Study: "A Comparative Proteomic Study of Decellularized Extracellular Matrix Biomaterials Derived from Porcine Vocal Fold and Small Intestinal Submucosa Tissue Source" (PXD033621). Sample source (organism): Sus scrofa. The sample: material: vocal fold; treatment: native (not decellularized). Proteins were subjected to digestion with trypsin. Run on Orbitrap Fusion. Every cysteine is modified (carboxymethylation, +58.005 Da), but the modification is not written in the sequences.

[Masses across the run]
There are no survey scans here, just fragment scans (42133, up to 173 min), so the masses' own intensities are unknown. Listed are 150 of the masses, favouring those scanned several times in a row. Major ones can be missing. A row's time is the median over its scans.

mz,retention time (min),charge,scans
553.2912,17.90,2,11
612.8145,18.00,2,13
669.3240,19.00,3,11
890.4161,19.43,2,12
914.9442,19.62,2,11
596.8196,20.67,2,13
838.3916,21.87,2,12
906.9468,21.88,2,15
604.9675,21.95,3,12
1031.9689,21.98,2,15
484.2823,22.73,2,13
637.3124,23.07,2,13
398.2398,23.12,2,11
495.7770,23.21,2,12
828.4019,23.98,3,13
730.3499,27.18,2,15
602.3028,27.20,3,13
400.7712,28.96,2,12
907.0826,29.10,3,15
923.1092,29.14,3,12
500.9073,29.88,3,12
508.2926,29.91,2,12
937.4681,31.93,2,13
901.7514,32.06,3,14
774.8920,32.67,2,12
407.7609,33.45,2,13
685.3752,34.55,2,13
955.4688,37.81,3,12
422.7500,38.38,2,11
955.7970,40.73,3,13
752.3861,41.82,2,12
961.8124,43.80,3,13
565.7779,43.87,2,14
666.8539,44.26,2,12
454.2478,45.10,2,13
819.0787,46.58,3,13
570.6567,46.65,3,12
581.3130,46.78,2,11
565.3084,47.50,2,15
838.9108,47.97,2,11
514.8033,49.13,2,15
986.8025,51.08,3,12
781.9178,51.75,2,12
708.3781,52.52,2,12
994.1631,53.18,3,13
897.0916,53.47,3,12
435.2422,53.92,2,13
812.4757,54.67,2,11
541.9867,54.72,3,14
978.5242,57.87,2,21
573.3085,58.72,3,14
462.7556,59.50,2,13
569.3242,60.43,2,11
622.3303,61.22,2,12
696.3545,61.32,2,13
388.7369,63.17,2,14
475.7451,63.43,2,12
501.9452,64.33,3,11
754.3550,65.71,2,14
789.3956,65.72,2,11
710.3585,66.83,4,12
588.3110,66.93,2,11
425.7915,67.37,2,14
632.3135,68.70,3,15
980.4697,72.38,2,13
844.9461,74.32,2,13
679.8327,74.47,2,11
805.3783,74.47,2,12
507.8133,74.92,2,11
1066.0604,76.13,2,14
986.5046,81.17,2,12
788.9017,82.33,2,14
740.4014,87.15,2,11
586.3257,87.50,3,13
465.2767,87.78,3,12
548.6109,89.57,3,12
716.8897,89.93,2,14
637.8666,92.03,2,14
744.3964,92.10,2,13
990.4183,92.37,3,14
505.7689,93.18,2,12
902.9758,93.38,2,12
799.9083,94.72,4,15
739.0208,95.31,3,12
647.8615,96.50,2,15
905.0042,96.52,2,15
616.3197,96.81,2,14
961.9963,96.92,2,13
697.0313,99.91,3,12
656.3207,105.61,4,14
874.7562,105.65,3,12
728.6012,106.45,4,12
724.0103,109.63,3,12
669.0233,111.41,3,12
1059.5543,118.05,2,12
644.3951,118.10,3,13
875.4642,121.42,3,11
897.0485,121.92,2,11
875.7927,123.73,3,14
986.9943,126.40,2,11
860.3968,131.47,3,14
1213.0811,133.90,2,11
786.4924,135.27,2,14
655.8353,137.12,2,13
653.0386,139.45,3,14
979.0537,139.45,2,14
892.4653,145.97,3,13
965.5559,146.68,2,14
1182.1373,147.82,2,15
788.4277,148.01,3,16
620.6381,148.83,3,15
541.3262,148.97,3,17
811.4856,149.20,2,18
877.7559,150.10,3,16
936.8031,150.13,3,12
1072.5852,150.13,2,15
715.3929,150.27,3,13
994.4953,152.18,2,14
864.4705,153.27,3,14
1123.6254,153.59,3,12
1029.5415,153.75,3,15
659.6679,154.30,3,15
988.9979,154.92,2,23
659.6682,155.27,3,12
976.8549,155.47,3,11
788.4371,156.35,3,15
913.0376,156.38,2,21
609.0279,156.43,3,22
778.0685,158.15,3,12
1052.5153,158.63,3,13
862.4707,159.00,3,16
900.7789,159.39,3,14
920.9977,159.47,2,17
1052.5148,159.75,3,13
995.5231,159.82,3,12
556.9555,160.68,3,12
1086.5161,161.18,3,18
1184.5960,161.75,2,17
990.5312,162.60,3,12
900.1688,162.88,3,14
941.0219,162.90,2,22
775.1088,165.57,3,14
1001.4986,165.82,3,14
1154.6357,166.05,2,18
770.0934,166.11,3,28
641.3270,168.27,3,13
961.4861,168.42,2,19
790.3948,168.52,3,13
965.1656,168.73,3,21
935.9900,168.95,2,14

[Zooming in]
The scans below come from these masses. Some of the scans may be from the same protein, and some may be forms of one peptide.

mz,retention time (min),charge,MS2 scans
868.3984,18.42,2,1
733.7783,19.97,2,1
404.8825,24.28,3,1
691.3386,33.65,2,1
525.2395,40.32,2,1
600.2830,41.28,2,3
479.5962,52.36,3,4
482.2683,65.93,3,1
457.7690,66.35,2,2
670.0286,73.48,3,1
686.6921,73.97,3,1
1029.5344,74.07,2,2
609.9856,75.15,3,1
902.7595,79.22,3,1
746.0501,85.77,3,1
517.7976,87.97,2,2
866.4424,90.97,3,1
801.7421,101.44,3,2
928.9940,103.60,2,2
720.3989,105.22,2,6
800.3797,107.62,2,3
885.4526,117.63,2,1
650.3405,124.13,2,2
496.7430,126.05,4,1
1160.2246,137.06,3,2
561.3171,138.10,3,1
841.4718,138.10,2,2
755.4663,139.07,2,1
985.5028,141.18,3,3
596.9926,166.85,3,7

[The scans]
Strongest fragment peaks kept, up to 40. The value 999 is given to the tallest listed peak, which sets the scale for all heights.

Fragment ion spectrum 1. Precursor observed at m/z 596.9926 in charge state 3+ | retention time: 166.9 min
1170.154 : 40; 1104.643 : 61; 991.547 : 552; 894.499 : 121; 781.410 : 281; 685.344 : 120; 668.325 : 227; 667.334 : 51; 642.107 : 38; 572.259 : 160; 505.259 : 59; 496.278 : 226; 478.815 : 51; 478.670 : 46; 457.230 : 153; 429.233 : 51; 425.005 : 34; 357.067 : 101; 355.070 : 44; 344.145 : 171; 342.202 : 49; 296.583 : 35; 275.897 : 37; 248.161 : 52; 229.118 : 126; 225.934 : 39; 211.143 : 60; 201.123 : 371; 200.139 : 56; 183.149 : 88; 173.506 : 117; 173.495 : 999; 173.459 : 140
First choice: DLLDDILPLLYQETK [0.99]
Source protein: Cullin associated and neddylation dissociated 2 (putative) (CAND2, A0A8D1LCC4)
Assigned peaks: y2+ (248.161); y4+ (505.259); y5+ (668.325); y6+ (781.410); y7+ (894.499); y8+ (991.547); y8++ (496.278); b2+ (229.118); b3+ (342.202); b4+ (457.230); b5+ (572.259); b6+ (685.344); b6-H2O+ (667.334); a2+ (201.123); a4+ (429.233); internal LP-CO (183.149); internal LP (211.143); internal LDD (344.145)

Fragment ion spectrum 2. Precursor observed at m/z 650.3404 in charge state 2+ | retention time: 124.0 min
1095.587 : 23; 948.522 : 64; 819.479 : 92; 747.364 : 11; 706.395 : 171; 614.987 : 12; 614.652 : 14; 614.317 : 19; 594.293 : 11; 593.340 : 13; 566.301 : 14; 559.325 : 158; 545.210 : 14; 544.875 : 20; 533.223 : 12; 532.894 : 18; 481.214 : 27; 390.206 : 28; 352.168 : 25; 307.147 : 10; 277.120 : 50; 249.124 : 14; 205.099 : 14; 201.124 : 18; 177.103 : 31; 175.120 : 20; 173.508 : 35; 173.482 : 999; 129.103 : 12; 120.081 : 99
First choice: GFFELFPSLSR [0.99]
Source protein: Aspartyl aminopeptidase (DNPEP, A0A8D2C657)
Assigned peaks: y1+ (175.120); y5+ (559.325); y6+ (706.395); y7+ (819.479); y8+ (948.522); y9+ (1095.587); b2+ (205.099); b3+ (352.168); b4+ (481.214); b5+ (594.293); a2+ (177.103); a5+ (566.301); internal FEL (390.206); immonium F (120.081)

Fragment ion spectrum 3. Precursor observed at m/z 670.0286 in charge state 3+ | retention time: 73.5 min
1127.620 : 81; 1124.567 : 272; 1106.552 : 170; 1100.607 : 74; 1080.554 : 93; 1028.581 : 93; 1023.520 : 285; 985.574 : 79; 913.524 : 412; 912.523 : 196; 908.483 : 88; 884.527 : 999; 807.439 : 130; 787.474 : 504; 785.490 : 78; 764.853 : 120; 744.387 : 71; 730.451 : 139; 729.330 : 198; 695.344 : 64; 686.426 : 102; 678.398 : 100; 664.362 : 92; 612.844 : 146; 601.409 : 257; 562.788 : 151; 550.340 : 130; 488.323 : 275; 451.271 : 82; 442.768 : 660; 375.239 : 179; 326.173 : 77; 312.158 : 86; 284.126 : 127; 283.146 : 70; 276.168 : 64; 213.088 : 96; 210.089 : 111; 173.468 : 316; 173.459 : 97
First choice: ISIHVQETDTPGELLVTR [0.99]
Source protein: Myosin light chain kinase 3 (MYLK3, A0A4X1TUB2)
Assigned peaks: y2+ (276.168); y3+ (375.239); y4+ (488.323); y5+ (601.409); y6+ (730.451); y7+ (787.474); y8+ (884.527); y8++ (442.768); y9+ (985.574); y10+ (1100.607); b4+ (451.271); b5+ (550.340); b6+ (678.398); b7+ (807.439); b8+ (908.483); b9+ (1023.520); b10+ (1124.567); b10++ (562.788); b10-H2O+ (1106.552); b13-H2O++ (695.344); p-NH3+++ (664.362); internal PGE (284.126)

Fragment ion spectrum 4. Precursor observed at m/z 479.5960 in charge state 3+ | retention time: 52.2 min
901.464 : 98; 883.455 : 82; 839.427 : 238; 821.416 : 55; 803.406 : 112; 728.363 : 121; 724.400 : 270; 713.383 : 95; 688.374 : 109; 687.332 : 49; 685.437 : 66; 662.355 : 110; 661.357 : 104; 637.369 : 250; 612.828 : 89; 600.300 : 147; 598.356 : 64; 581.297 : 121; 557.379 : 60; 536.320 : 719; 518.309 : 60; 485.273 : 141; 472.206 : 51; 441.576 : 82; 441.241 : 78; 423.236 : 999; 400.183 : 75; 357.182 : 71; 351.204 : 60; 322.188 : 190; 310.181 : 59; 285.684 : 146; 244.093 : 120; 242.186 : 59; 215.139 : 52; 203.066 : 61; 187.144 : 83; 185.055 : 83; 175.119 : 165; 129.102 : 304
First choice: IKNEIDSTLTFR [0.99]
Source protein: Succinate dehydrogenase [ubiquinone] iron-sulfur subunit, mitochondrial (SDHB, Q007T0)
Assigned peaks: y1+ (175.119); y2+ (322.188); y3+ (423.236); y4+ (536.320); y5+ (637.369); y6+ (724.400); y7+ (839.427); y11++ (662.355); b2+ (242.186); b4+ (485.273); b5+ (598.356); b6+ (713.383); b8+ (901.464); y4-H2O+ (518.309); y5-H2O++ (310.181); y7-H2O+ (821.416); b8-H2O+ (883.455); internal DS-H2O (185.055); internal TL-CO (187.144); internal DS (203.066); internal TL (215.139); internal NE (244.093); internal NEID (472.206)

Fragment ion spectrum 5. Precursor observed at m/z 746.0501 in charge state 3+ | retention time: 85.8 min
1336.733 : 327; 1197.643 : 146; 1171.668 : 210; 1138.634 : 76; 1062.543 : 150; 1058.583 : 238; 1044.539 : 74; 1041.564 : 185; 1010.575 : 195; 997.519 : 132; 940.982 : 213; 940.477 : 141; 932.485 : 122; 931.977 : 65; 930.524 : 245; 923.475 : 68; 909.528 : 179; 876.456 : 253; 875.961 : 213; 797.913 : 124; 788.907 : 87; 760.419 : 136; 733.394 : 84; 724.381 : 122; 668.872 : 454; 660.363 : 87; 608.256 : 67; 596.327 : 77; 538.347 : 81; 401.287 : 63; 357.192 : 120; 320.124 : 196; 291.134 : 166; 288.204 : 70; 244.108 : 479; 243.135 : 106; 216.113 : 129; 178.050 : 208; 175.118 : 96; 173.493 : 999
First choice: GWLEGVEEPTQTGSNLHILR [0.99]
Source protein: Cullin associated and neddylation dissociated 2 (putative) (CAND2, A0A8D1LCC4)
Assigned peaks: y1+ (175.118); y2+ (288.204); y3+ (401.287); y4+ (538.347); y8+ (909.528); y9+ (1010.575); y10+ (1138.634); y12+ (1336.733); y12++ (668.872); y13++ (733.394); y14++ (797.913); y16++ (875.961); y17++ (940.477); b2+ (244.108); b3+ (357.192); y12-NH3++ (660.363); y13-H2O++ (724.381); y14-H2O++ (788.907); a2+ (216.113); internal LE (243.135); y16++ isotope (876.456); y17++ isotope (940.982)

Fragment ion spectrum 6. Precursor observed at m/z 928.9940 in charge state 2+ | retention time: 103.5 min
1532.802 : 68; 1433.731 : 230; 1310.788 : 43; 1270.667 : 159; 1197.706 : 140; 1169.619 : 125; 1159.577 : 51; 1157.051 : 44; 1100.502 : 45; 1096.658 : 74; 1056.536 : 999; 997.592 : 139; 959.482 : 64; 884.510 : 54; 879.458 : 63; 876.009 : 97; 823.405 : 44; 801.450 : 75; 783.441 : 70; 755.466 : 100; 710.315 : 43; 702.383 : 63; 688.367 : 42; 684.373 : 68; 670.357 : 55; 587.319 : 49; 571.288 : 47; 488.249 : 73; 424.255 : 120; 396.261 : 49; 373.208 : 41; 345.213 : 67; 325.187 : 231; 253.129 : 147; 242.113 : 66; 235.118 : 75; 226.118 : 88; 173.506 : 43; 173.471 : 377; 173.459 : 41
First choice: VPQVYTLPPAWEELSK [0.90]
Source protein: IgG heavy chain (IGHG, L8B0V2)
Assigned peaks: y8+ (959.482); y9+ (1056.536); y10+ (1169.619); y11+ (1270.667); y12+ (1433.731); y13+ (1532.802); y15++ (879.458); b3+ (325.187); b4+ (424.255); b5+ (587.319); b6+ (688.367); b7+ (801.450); b6-H2O+ (670.357); b7-H2O+ (783.441); a4+ (396.261); internal PQ (226.118); internal PQVY (488.249); internal PQVYTL (702.383); internal PPAWEE (710.315)

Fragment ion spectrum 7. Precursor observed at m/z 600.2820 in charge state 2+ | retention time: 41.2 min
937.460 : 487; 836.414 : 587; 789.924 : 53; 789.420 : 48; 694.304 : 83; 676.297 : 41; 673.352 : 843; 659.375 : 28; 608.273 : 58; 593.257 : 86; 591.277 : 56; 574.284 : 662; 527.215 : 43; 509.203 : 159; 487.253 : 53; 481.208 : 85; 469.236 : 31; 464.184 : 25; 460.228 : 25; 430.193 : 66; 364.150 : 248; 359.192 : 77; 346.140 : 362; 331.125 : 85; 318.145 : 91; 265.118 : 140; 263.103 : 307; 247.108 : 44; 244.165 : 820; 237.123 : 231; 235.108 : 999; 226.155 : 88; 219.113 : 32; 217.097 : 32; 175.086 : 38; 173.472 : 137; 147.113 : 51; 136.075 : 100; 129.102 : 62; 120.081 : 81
First choice: DFTYVSQDPK [0.99]
Source protein: Trifunctional enzyme subunit beta, mitochondrial (HADHB, A0A8D1Q0S6)
Assigned peaks: y1+ (147.113); y2+ (244.165); y3+ (359.192); y4+ (487.253); y5+ (574.284); y6+ (673.352); y7+ (836.414); y8+ (937.460); y8++ (469.236); b2+ (263.103); b3+ (364.150); b4+ (527.215); y1-H2O+ (129.102); y2-H2O+ (226.155); y8-H2O++ (460.228); b3-H2O+ (346.140); b4-H2O+ (509.203); b5-H2O+ (608.273); a2+ (235.108); p-H2O++ (591.277); internal TY-CO (237.123); internal TY-H2O (247.108); internal TY (265.118); internal SQD (331.125); internal VSQD (430.193); immonium F (120.081); immonium Y (136.075)

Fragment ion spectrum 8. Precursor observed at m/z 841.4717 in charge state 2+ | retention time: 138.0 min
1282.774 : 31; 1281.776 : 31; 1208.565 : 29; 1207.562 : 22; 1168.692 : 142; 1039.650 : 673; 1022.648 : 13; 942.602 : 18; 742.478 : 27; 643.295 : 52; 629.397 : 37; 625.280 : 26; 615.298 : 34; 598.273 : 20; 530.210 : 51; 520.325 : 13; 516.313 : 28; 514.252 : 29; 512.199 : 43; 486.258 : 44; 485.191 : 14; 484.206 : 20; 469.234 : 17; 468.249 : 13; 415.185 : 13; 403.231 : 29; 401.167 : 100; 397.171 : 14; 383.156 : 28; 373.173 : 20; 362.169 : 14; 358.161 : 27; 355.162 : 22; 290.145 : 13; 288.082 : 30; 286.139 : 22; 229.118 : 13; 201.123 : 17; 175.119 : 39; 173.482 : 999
First choice: LGDDLEPSLLLLLDR [0.99]
Source protein: Cullin associated and neddylation dissociated 2 (putative) (CAND2, A0A8D1LCC4)
Assigned peaks: y1+ (175.119); y2+ (290.145); y3+ (403.231); y4+ (516.313); y5+ (629.397); y6+ (742.478); y8+ (942.602); y9+ (1039.650); y9++ (520.325); y10+ (1168.692); y11+ (1281.776); b3+ (286.139); b4+ (401.167); b5+ (514.252); b6+ (643.295); b4-H2O+ (383.156); b6-H2O+ (625.280); a4+ (373.173); a5+ (486.258); a6+ (615.298); internal SL (201.123); internal DL (229.118); internal GDD (288.082); internal DLE (358.161); y11+ isotope (1282.774)

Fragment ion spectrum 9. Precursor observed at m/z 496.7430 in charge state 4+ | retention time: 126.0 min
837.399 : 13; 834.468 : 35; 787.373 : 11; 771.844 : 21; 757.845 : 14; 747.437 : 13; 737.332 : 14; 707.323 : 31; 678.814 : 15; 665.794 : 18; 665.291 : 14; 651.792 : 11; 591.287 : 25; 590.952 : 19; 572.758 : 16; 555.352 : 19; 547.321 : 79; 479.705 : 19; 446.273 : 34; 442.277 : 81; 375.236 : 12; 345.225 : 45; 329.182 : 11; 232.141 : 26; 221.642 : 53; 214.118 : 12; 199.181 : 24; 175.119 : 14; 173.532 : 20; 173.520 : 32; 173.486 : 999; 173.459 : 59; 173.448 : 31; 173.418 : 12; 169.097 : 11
First choice: VNPTVFFDIAVDGEPLGR + a calcium ion in place of two protons (+37.947 Da) (site open) [0.40]
Source protein: Peptidyl-prolyl cis-trans isomerase A (PPIA, P62936), if the peptide is right
Assigned peaks: y1+ (175.119); y2+ (232.141); y3+ (345.225); y4+ (442.277); y4++ (221.642); y13++ (737.332); y15++ (837.399); b2+ (214.118)

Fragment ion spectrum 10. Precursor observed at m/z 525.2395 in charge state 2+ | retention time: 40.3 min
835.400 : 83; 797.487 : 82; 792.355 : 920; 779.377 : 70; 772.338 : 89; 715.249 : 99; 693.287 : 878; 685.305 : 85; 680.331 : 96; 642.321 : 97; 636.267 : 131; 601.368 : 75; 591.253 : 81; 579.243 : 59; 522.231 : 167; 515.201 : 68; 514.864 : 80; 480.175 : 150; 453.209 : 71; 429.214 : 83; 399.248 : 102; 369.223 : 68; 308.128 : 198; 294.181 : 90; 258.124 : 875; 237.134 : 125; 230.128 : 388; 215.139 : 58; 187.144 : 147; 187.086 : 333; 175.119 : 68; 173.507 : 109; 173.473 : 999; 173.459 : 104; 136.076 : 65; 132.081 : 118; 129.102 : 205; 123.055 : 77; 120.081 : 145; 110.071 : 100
First choice: AWVGGVGDCK [0.99]
Source protein: Branched-chain-amino-acid aminotransferase, mitochondrial (BCAT2, A0A8D1P2D0)
Assigned peaks: y2+ (308.128); y4+ (480.175); y5+ (579.243); y6+ (636.267); y7+ (693.287); y8+ (792.355); b2+ (258.124); y1-H2O+ (129.102); a2+ (230.128)

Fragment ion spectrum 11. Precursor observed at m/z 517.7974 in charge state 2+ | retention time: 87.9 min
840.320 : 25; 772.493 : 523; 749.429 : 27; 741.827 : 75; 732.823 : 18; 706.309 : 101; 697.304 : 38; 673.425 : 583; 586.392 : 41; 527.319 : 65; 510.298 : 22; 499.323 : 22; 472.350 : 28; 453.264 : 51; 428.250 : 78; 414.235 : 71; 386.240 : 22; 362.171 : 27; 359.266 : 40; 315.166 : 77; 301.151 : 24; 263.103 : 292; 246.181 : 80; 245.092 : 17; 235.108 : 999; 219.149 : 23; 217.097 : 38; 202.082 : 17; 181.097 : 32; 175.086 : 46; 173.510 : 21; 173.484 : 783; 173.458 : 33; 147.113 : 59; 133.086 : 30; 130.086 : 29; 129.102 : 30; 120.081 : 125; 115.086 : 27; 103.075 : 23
First choice: DFVSNLIVK [0.99]
Source protein: Myosin light chain kinase 2, skeletal/cardiac muscle (MYLK2, A0A5G2QNQ1)
Assigned peaks: y1+ (147.113); y2+ (246.181); y3+ (359.266); y4+ (472.350); y5+ (586.392); y6+ (673.425); y7+ (772.493); b2+ (263.103); b3+ (362.171); y1-H2O+ (129.102); y1-NH3+ (130.086); b2-H2O+ (245.092); a2+ (235.108); internal SN (202.082); internal VSN (301.151); internal SNL (315.166); internal VSNL (414.235); internal SNLI (428.250); immonium F (120.081)

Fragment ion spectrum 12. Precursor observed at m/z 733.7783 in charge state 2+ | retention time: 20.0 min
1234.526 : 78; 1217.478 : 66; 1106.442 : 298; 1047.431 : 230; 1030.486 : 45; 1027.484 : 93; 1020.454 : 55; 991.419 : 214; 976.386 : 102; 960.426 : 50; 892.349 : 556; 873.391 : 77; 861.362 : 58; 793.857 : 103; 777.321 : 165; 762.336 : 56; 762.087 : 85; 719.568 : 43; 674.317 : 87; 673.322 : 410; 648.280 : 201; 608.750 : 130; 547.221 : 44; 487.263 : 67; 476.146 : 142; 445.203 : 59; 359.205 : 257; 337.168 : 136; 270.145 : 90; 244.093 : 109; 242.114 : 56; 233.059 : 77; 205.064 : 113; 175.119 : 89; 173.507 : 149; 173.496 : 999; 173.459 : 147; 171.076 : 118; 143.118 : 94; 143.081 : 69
First choice: ACQDVDECQPSR [0.99]
Source protein: Nidogen-1 (NID1, F1RGY5)
Assigned peaks: y1+ (175.119); y3+ (359.205); y4+ (487.263); y5+ (648.280); y6+ (777.321); y7+ (892.349); y8+ (991.419); y9+ (1106.442); b2+ (233.059); b4+ (476.146); y10-NH3+ (1217.478); y10-H2O++ (608.750); a2+ (205.064)

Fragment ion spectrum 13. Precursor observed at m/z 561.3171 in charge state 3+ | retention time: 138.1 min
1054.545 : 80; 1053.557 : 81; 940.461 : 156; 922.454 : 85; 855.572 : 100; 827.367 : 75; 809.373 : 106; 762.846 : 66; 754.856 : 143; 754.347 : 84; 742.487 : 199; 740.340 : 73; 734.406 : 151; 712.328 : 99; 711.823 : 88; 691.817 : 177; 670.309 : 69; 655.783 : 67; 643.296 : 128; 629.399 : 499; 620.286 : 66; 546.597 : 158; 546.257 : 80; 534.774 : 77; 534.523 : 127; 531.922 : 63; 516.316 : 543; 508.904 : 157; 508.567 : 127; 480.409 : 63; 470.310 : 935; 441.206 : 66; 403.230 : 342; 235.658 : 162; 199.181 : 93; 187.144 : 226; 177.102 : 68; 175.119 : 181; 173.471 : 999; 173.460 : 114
The same neutral mass as scan 8, at another charge and at about the same time. Shared peaks include that scan's b6+, y1+, y3+, y4+, y5+ and y6+.
First choice: LGDDLEPSLLLLLDR [0.99]
Source protein: Cullin associated and neddylation dissociated 2 (putative) (CAND2, A0A8D1LCC4)
Assigned peaks: y1+ (175.119); y3+ (403.230); y4+ (516.316); y5+ (629.399); y6+ (742.487); y7+ (855.572); b6+ (643.296); b7+ (740.340); b8+ (827.367); b9+ (940.461); b10+ (1053.557); b8-H2O+ (809.373); b9-H2O+ (922.454)

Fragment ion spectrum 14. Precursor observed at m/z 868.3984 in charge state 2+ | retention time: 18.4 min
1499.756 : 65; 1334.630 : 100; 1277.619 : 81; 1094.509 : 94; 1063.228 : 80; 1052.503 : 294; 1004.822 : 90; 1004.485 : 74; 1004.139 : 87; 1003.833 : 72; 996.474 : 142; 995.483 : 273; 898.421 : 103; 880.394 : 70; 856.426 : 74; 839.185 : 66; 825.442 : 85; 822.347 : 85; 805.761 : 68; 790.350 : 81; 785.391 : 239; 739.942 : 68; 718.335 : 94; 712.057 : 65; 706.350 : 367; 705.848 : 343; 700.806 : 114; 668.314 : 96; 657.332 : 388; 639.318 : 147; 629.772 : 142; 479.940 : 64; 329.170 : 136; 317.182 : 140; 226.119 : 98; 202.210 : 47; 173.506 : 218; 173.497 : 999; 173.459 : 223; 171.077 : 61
First choice: unknown

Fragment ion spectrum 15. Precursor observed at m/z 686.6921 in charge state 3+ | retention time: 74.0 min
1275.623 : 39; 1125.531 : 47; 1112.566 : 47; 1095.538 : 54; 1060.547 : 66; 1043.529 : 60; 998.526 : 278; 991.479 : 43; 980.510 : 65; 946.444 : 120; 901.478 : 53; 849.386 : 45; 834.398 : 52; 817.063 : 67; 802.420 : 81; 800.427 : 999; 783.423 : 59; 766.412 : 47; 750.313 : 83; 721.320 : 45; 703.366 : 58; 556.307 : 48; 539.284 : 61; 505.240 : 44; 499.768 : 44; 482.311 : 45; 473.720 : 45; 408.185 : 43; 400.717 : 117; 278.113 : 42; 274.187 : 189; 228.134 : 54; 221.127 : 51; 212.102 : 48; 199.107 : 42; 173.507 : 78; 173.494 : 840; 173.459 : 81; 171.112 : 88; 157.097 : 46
First choice: GVATNIQVYNPTPNSLDVR [0.99]
Source protein: Collagen alpha-1(XII) chain (COL12A1, A0A8D1QHX8)
Assigned peaks: y2+ (274.187); y6+ (703.366); y7+ (800.427); y7++ (400.717); y8+ (901.478); y9+ (998.526); y9++ (499.768); y10+ (1112.566); y11+ (1275.623); b2+ (157.097); b3+ (228.134); b6+ (556.307); b8+ (783.423); b10+ (1060.547); y9-H2O+ (980.510); y10-NH3+ (1095.538); b6-NH3+ (539.284); b8-NH3+ (766.412); b10-NH3+ (1043.529); internal VA (171.112); internal PT (199.107); internal NP (212.102); internal YN (278.113); internal QVYN (505.240)

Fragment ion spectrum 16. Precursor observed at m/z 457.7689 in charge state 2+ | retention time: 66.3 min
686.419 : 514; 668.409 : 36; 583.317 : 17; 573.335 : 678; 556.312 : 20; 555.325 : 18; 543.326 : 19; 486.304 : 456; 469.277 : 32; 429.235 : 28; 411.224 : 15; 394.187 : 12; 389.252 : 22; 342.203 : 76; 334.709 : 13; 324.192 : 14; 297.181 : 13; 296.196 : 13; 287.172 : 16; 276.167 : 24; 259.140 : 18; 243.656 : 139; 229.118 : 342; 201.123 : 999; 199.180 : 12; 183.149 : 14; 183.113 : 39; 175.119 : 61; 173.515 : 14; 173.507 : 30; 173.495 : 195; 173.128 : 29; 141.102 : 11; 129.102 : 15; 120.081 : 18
First choice: DLLSPITR [0.99]
Source protein: IgG heavy chain (IGHG, L8B0V2)
Assigned peaks: y1+ (175.119); y2+ (276.167); y3+ (389.252); y4+ (486.304); y4++ (243.656); y5+ (573.335); y5++ (287.172); y6+ (686.419); b2+ (229.118); b3+ (342.203); b4+ (429.235); y2-NH3+ (259.140); y4-NH3+ (469.277); y5-H2O+ (555.325); y5-NH3+ (556.312); y6-H2O+ (668.409); y6-H2O++ (334.709); b3-H2O+ (324.192); b4-H2O+ (411.224); a2+ (201.123)

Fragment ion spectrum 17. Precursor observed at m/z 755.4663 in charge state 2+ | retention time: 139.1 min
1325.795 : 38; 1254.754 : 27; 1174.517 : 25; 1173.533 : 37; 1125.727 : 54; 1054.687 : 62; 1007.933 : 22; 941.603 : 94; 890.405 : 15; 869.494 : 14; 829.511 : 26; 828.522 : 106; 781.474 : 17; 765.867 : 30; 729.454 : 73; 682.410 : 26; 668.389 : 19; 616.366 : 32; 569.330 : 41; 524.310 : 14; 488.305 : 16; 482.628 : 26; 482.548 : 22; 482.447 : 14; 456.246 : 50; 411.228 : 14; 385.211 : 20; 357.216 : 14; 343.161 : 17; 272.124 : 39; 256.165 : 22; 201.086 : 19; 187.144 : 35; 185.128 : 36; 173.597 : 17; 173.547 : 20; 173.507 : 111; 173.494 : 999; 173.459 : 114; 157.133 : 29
First choice: IAAEALLVLQELVK [0.99]
Source protein: Cullin associated and neddylation dissociated 2 (putative) (CAND2, A0A8D1LCC4)
Assigned peaks: y4+ (488.305); y5+ (616.366); y6+ (729.454); y7+ (828.522); y8+ (941.603); y9+ (1054.687); y10+ (1125.727); y11+ (1254.754); y12+ (1325.795); b2+ (185.128); b3+ (256.165); b4+ (385.211); b5+ (456.246); b6+ (569.330); b7+ (682.410); b8+ (781.474); a2+ (157.133); a4+ (357.216); internal AAE (272.124); internal AAEA (343.161)

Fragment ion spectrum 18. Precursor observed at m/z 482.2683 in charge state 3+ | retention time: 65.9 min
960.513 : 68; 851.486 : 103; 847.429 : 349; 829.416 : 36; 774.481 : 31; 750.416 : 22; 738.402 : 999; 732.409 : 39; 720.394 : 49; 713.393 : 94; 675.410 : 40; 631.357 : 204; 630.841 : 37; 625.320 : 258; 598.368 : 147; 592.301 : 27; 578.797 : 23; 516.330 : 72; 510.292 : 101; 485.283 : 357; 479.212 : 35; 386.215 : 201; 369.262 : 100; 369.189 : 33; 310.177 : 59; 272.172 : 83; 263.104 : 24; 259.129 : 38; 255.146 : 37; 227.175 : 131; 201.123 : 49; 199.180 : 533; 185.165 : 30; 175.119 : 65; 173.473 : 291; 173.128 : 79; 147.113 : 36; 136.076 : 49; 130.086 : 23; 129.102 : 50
First choice: RVLFDTDLVNPR [0.99]
Source protein: Nidogen-1 (NID1, F1RGY5)
Assigned peaks: y1+ (175.119); y2+ (272.172); y3+ (386.215); y4+ (485.283); y5+ (598.368); y6+ (713.393); b3+ (369.262); b4+ (516.330); b5+ (631.357); b6+ (732.409); b7+ (847.429); b8+ (960.513); y2-NH3+ (255.146); y3-NH3+ (369.189); b7-H2O+ (829.416)

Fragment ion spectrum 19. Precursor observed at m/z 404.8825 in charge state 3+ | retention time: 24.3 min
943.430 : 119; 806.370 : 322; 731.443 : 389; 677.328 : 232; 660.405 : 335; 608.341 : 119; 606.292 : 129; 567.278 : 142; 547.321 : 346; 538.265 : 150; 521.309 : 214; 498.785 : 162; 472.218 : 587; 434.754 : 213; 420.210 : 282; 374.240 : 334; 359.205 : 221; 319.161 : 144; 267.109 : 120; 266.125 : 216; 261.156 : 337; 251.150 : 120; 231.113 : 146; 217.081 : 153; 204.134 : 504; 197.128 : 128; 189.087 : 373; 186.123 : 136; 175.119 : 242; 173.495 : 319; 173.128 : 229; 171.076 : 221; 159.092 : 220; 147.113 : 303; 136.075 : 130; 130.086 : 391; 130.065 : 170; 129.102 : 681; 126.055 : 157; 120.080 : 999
First choice: SEAGHALSLTAR [0.99]
Source protein: Myosin light chain kinase 2, skeletal/cardiac muscle (MYLK2, A0A5G2QNQ1)
Assigned peaks: y1+ (175.119); y5+ (547.321); y6+ (660.405); y7+ (731.443); y8++ (434.754); y10++ (498.785); b2+ (217.081); a2+ (189.087); internal AGH (266.125)

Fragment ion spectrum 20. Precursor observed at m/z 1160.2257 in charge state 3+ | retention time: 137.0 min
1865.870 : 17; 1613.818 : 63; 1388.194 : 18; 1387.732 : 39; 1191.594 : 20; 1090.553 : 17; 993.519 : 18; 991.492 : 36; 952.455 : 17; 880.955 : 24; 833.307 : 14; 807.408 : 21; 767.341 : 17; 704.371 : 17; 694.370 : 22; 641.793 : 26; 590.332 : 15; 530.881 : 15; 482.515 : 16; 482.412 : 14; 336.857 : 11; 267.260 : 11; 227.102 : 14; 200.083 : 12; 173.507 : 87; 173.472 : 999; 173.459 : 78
First choice: DVSDHNVALGCLVSSYFPEPVTVTWNSGALSR [0.90]
Source protein: IgG heavy chain (IGHG, L8B0V2)
Assigned peaks: y6+ (590.332); y7+ (704.371); y9+ (991.492); y10+ (1090.553); y11+ (1191.594); y13+ (1387.732); y13++ (694.370); y15+ (1613.818); y15++ (807.408); y16++ (880.955); b7+ (767.341); b12++ (641.793); b17+ (1865.870)

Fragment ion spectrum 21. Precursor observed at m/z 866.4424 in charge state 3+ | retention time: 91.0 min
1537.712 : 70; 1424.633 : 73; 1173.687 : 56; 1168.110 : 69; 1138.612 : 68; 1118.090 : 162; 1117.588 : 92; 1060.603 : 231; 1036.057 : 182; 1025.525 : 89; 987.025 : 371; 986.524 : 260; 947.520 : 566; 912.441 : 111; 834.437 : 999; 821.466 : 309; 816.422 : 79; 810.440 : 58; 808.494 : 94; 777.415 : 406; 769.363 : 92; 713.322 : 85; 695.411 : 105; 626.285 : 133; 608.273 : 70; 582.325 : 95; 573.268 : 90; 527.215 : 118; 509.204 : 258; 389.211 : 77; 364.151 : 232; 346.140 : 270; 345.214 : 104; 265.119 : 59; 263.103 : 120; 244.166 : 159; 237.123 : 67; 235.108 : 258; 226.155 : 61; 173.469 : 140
Compared with scan 7, the neutral mass is about 1397.76 Da heavier. Shared peaks include that scan's b2+, b3+, b4+ and y2+. Shifted by that mass, divided by the ion's charge: that scan's y8++ to 1168.110 (y21++ here).
First choice: DFTYVSQDPKDQLLLGPTYATPK [0.99]
Source protein: Trifunctional enzyme subunit beta, mitochondrial (HADHB, A0A8D1Q0S6)
Assigned peaks: y2+ (244.166); y3+ (345.214); y7+ (777.415); y7++ (389.211); y8+ (834.437); y9+ (947.520); y10+ (1060.603); y11+ (1173.687); y15++ (821.466); y18++ (986.524); y19++ (1036.057); y20++ (1117.588); y21++ (1168.110); b2+ (263.103); b3+ (364.151); b4+ (527.215); b5+ (626.285); b6+ (713.322); b12+ (1424.633); b13+ (1537.712); b13++ (769.363); y2-H2O+ (226.155); y8-H2O+ (816.422); b3-H2O+ (346.140); b4-H2O+ (509.204); b5-H2O+ (608.273); a2+ (235.108); internal TY-CO (237.123); internal TY (265.119); internal PKDQL (582.325); internal PKDQLL (695.411); y18++ isotope (987.025); y20++ isotope (1118.090)

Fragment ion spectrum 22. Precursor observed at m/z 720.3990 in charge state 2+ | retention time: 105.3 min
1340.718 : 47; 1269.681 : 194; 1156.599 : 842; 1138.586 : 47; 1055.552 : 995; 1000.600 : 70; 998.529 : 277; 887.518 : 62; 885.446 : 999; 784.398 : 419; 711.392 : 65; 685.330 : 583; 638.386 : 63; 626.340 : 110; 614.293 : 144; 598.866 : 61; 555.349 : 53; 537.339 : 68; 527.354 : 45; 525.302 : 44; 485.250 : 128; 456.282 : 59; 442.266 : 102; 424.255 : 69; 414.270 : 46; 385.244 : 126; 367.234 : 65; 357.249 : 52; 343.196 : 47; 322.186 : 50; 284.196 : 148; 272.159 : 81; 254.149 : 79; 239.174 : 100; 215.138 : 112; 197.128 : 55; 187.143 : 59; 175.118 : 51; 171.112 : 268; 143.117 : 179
First choice: VALTGLTVAEYFR [0.99]
Source protein: ATP synthase subunit beta (ATP5F1B, K7GLT8)
Assigned peaks: y1+ (175.118); y2+ (322.186); y3+ (485.250); y4+ (614.293); y5+ (685.330); y6+ (784.398); y7+ (885.446); y8+ (998.529); y9+ (1055.552); y10+ (1156.599); y11+ (1269.681); y12+ (1340.718); b2+ (171.112); b3+ (284.196); b4+ (385.244); b5+ (442.266); b6+ (555.349); y10-H2O+ (1138.586); y11-H2O++ (626.340); b4-H2O+ (367.234); b5-H2O+ (424.255); b6-H2O+ (537.339); b7-H2O+ (638.386); a2+ (143.117); a4+ (357.249); a5+ (414.270); a6+ (527.354); p-H2O++ (711.392); internal LT-CO (187.143); internal LT-H2O (197.128); internal LT (215.138); internal LTG-H2O (254.149); internal LTG (272.159); internal ALTG (343.196)

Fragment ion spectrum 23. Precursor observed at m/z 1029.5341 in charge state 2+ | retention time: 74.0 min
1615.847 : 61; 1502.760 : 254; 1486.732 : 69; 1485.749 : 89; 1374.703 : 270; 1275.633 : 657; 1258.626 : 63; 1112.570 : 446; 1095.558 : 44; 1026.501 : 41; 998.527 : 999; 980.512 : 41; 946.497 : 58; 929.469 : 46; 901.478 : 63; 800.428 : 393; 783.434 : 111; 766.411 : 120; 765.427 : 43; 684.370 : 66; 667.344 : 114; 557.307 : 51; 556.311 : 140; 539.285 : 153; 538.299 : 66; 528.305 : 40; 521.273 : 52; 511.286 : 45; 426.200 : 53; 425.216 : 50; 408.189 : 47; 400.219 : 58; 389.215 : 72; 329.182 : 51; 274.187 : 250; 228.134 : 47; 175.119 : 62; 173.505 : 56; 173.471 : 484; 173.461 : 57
Same neutral mass as scan 15, at another charge and at about the same time. Recurring here: that scan's b6+, b8+, y2+, y7+, y8+, y9+, y10+ and y11+.
First choice: GVATNIQVYNPTPNSLDVR [0.99]
Source protein: Collagen alpha-1(XII) chain (COL12A1, A0A8D1QHX8)
Assigned peaks: y1+ (175.119); y2+ (274.187); y3+ (389.215); y7+ (800.428); y8+ (901.478); y9+ (998.527); y10+ (1112.570); y11+ (1275.633); y12+ (1374.703); y13+ (1502.760); y14+ (1615.847); b3+ (228.134); b4+ (329.182); b6+ (556.311); b7+ (684.370); b8+ (783.434); b9+ (946.497); y9-H2O+ (980.512); b5-H2O+ (425.216); b5-NH3+ (426.200); b6-H2O+ (538.299); b6-NH3+ (539.285); b7-NH3+ (667.344); b8-H2O+ (765.427); b8-NH3+ (766.411); b9-NH3+ (929.469); internal ATNI (400.219)

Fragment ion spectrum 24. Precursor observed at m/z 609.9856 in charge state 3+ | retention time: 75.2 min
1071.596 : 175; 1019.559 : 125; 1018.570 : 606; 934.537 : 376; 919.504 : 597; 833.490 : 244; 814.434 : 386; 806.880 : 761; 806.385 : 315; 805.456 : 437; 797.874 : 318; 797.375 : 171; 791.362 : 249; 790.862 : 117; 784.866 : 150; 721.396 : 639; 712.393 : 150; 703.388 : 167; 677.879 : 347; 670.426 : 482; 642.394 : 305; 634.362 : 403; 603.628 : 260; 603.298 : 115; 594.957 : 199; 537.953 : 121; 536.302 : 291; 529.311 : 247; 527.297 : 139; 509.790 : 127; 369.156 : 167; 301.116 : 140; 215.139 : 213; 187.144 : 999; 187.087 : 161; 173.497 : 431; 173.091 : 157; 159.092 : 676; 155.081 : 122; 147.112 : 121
First choice: EAWSSPVHTYPLLATR [0.99]
Source protein: Beta-1-syntrophin (A0A4X1T530)
Assigned peaks: y6+ (670.426); y7+ (833.490); y8+ (934.537); y9+ (1071.596); y9++ (536.302); y11++ (634.362); y12++ (677.879); y13++ (721.396); y14++ (814.434); y9-H2O++ (527.297); y13-H2O++ (712.393); b3-H2O+ (369.156); a2+ (173.091); immonium W (159.092)

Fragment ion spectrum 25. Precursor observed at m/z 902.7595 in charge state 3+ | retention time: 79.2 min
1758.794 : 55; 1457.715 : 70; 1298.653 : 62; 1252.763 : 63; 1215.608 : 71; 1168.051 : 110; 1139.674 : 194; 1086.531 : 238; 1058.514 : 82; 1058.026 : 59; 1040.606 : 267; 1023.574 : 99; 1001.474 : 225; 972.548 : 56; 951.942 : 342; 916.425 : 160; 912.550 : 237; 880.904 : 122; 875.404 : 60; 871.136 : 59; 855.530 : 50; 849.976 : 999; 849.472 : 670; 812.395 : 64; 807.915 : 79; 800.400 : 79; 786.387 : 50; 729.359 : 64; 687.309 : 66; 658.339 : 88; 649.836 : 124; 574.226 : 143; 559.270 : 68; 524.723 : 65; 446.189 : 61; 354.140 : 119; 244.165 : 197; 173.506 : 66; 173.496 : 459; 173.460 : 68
First choice: EGGQYGLVAACAAGGQGHAMIVEAYPK [0.90]
Source protein: Trifunctional enzyme subunit beta, mitochondrial (HADHB, A0A8D1Q0S6)
Assigned peaks: y2+ (244.165); y11+ (1215.608); y14+ (1457.715); y14++ (729.359); y16++ (800.400); y17++ (880.904); y18++ (916.425); y19++ (951.942); y20++ (1001.474); y21++ (1058.026); y22++ (1086.531); y23++ (1168.051); b4-H2O+ (354.140); b6-H2O+ (574.226); b7-H2O+ (687.309)

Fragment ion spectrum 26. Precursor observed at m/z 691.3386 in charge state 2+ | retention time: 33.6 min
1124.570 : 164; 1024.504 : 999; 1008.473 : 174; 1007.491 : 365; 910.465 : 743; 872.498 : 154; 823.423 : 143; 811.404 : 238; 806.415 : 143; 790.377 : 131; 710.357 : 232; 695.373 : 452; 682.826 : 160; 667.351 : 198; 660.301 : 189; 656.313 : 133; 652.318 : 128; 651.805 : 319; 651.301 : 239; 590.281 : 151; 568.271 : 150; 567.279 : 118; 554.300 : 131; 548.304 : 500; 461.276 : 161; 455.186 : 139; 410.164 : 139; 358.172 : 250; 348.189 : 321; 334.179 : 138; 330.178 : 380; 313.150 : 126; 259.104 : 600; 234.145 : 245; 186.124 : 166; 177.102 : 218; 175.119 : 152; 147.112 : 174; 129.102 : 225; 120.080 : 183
First choice: SGNVNSQFSLNSK [0.99]
Source protein: Myosin light chain kinase 2, skeletal/cardiac muscle (MYLK2, A0A5G2QNQ1)
Assigned peaks: y1+ (147.112); y2+ (234.145); y3+ (348.189); y4+ (461.276); y5+ (548.304); y6+ (695.373); y7+ (823.423); y8+ (910.465); y9+ (1024.504); b3+ (259.104); b4+ (358.172); y1-H2O+ (129.102); y3-H2O+ (330.178); y7-NH3+ (806.415); y9-NH3+ (1007.491); b5-NH3+ (455.186); p-NH3++ (682.826); immonium F (120.080)

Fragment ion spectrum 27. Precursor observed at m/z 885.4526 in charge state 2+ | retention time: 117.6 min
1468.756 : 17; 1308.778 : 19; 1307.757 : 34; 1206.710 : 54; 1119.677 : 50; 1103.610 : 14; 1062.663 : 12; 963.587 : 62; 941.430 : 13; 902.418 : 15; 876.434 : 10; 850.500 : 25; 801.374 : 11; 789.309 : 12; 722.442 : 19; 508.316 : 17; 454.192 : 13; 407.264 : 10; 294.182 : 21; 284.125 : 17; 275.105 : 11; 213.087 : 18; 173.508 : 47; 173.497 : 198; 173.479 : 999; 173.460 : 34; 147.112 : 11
First choice: ETACTSGVLQTLTLFK [0.99]
Source protein: Aspartyl aminopeptidase (DNPEP, A0A8D2C657)
Assigned peaks: y1+ (147.112); y2+ (294.182); y3+ (407.264); y4+ (508.316); y6+ (722.442); y7+ (850.500); y8+ (963.587); y9+ (1062.663); y10+ (1119.677); y11+ (1206.710); y12+ (1307.757); y13+ (1468.756); b2-H2O+ (213.087); b3-H2O+ (284.125); b8-H2O+ (789.309); p-H2O++ (876.434)

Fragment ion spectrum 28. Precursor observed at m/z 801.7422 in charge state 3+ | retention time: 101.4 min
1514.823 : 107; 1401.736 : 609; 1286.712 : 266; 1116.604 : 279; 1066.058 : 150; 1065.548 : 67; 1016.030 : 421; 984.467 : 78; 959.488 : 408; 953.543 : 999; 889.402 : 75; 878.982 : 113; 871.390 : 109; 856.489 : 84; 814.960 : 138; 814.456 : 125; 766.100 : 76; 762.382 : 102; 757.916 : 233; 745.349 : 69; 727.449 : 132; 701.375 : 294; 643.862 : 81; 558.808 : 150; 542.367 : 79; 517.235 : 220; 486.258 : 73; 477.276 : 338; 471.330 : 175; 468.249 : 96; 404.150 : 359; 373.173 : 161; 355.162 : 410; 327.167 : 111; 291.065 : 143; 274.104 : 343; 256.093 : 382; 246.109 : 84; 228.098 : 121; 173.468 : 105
First choice: DGTVLCELIN(deam)GLYPEGQAPVKK [0.99]
Source protein: Transgelin (TAGLN2, A0A4X1VW58)
Assigned peaks: y4+ (471.330); y5+ (542.367); y7+ (727.449); y8+ (856.489); y9+ (953.543); y9++ (477.276); y10+ (1116.604); y10++ (558.808); y12+ (1286.712); y12++ (643.862); y13+ (1401.736); y13++ (701.375); y14+ (1514.823); y14++ (757.916); y15++ (814.456); y16++ (878.982); y17++ (959.488); y18++ (1016.030); b3+ (274.104); b4+ (373.173); b5+ (486.258); b8+ (889.402); b3-H2O+ (256.093); b4-H2O+ (355.162); b5-H2O+ (468.249); b8-H2O+ (871.390); b9-H2O+ (984.467); a3+ (246.109); internal CE (291.065); internal LCE (404.150); internal LCEL (517.235); y15++ isotope (814.960)

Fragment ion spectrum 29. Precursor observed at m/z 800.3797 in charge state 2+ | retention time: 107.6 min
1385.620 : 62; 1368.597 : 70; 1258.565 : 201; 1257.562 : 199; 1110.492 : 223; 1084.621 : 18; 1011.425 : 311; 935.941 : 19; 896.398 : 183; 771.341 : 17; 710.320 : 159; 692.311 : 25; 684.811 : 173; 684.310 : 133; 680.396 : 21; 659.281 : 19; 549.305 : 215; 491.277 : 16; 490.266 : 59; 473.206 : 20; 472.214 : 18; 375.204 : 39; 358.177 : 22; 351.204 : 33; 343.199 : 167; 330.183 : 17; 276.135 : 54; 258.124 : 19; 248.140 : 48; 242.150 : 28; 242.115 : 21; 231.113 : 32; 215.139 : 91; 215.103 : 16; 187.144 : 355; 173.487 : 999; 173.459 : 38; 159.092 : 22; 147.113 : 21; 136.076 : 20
First choice: TIQFVDWCPTGFK [0.99]
Source protein: Tubulin alpha-1A chain (TUBA1A, P02550)
Assigned peaks: y1+ (147.113); y3+ (351.204); y5+ (549.305); y6+ (710.320); y7+ (896.398); y8+ (1011.425); y9+ (1110.492); y10+ (1257.562); y11+ (1385.620); b2+ (215.139); b3+ (343.199); b4+ (490.266); y6-H2O+ (692.311); y11-NH3+ (1368.597); y11-H2O++ (684.310); a2+ (187.144); internal VD (215.103); internal IQ (242.150); internal QF-CO (248.140); internal QF (276.135); internal QFV (375.204); immonium W (159.092); y11-H2O++ isotope (684.811); y10+ isotope (1258.565)

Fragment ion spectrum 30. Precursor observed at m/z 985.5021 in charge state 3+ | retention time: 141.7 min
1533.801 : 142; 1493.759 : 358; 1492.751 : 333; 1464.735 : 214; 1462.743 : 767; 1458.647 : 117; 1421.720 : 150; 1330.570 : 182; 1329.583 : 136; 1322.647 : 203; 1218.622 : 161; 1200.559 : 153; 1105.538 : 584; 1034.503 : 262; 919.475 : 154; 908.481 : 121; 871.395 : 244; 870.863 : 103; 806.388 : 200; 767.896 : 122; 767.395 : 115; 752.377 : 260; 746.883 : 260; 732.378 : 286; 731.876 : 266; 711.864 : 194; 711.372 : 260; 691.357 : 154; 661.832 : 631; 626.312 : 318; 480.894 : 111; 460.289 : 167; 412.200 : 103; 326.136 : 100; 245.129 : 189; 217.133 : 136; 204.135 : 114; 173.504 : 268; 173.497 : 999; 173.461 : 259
First choice: EAHPGLFPPTFGAVAPFLADLDTTDGLGK [0.90]
Source protein: Nidogen-1 (NID1, F1RGY5)
Assigned peaks: y2+ (204.135); y7+ (691.357); y8+ (806.388); y9+ (919.475); y10+ (1034.503); y11+ (1105.538); y12+ (1218.622); y14+ (1462.743); y14++ (731.876); y15++ (767.395); b7+ (752.377); b12++ (626.312); b13+ (1322.647); b13++ (661.832); b14+ (1421.720); b14++ (711.372); b15+ (1492.751); b15++ (746.883); internal FP-CO (217.133); internal FP (245.129); y14++ isotope (732.378); y15++ isotope (767.896); b15+ isotope (1493.759)

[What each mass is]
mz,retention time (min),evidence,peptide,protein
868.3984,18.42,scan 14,not assigned,-
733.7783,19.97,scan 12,ACQDVDECQPSR,NID1
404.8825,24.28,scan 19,SEAGHALSLTAR,MYLK2
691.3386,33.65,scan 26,SGNVNSQFSLNSK,MYLK2
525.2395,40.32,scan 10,AWVGGVGDCK,BCAT2
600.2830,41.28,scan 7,DFTYVSQDPK,HADHB
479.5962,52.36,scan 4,IKNEIDSTLTFR,SDHB
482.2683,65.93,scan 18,RVLFDTDLVNPR,NID1
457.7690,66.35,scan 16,DLLSPITR,IGHG
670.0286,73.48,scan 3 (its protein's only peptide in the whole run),ISIHVQETDTPGELLVTR,MYLK3 (rests on one peptide)
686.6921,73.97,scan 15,GVATNIQVYNPTPNSLDVR,COL12A1
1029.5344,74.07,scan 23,GVATNIQVYNPTPNSLDVR,COL12A1
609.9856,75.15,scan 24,EAWSSPVHTYPLLATR,Beta-1-syntrophin (A0A4X1T530)
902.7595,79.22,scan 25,EGGQYGLVAACAAGGQGHAMIVEAYPK,HADHB
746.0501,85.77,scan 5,GWLEGVEEPTQTGSNLHILR,CAND2
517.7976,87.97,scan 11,DFVSNLIVK,MYLK2
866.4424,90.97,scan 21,DFTYVSQDPKDQLLLGPTYATPK,HADHB
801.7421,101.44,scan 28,DGTVLCELIN(deam)GLYPEGQAPVKK,TAGLN2
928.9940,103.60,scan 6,VPQVYTLPPAWEELSK,IGHG
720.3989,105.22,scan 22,VALTGLTVAEYFR,ATP5F1B
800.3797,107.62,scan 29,TIQFVDWCPTGFK,TUBA1A
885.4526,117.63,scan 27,ETACTSGVLQTLTLFK,DNPEP
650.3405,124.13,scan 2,GFFELFPSLSR,DNPEP
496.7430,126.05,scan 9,"VNPTVFFDIAVDGEPLGR, carrying a calcium ion in place of two protons (+37.947 Da) at an undetermined site (only a guess)","PPIA, if the peptide is right"
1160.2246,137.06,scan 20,DVSDHNVALGCLVSSYFPEPVTVTWNSGALSR,IGHG
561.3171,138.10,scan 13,LGDDLEPSLLLLLDR,CAND2
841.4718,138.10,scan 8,LGDDLEPSLLLLLDR,CAND2
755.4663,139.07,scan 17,IAAEALLVLQELVK,CAND2
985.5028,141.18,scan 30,EAHPGLFPPTFGAVAPFLADLDTTDGLGK,NID1
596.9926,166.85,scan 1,DLLDDILPLLYQETK,CAND2

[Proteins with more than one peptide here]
- Scans 1, 5, 8, 13 and 17: 4 peptides of Cullin associated and neddylation dissociated 2 (putative) (CAND2, A0A8D1LCC4). These scans cover residues 489-508, 614-627, 683-697 and 1125-1139 of its 1313 residues.
- Scans 2 and 27: 2 peptides of Aspartyl aminopeptidase (DNPEP, A0A8D2C657). These scans cover residues 510-536 of its 541 residues.
- Scans 6, 16 and 20: 3 peptides of IgG heavy chain (IGHG, L8B0V2). These scans cover residues 162-193, 356-363 and 374-389 of its 478 residues.
- Scans 7, 21 and 25: 3 peptides of Trifunctional enzyme subunit beta, mitochondrial (HADHB, A0A8D1Q0S6). These scans cover residues 323-345 and 432-458 of its 458 residues.
- Scans 11, 19 and 26: 3 peptides of Myosin light chain kinase 2, skeletal/cardiac muscle (MYLK2, A0A5G2QNQ1). These scans cover residues 258-269, 296-308 and 535-543 of its 652 residues.
- Scans 12, 18 and 30: 3 peptides of Nidogen-1 (NID1, F1RGY5). These scans cover residues 91-119, 796-807 and 1050-1061 of its 1309 residues.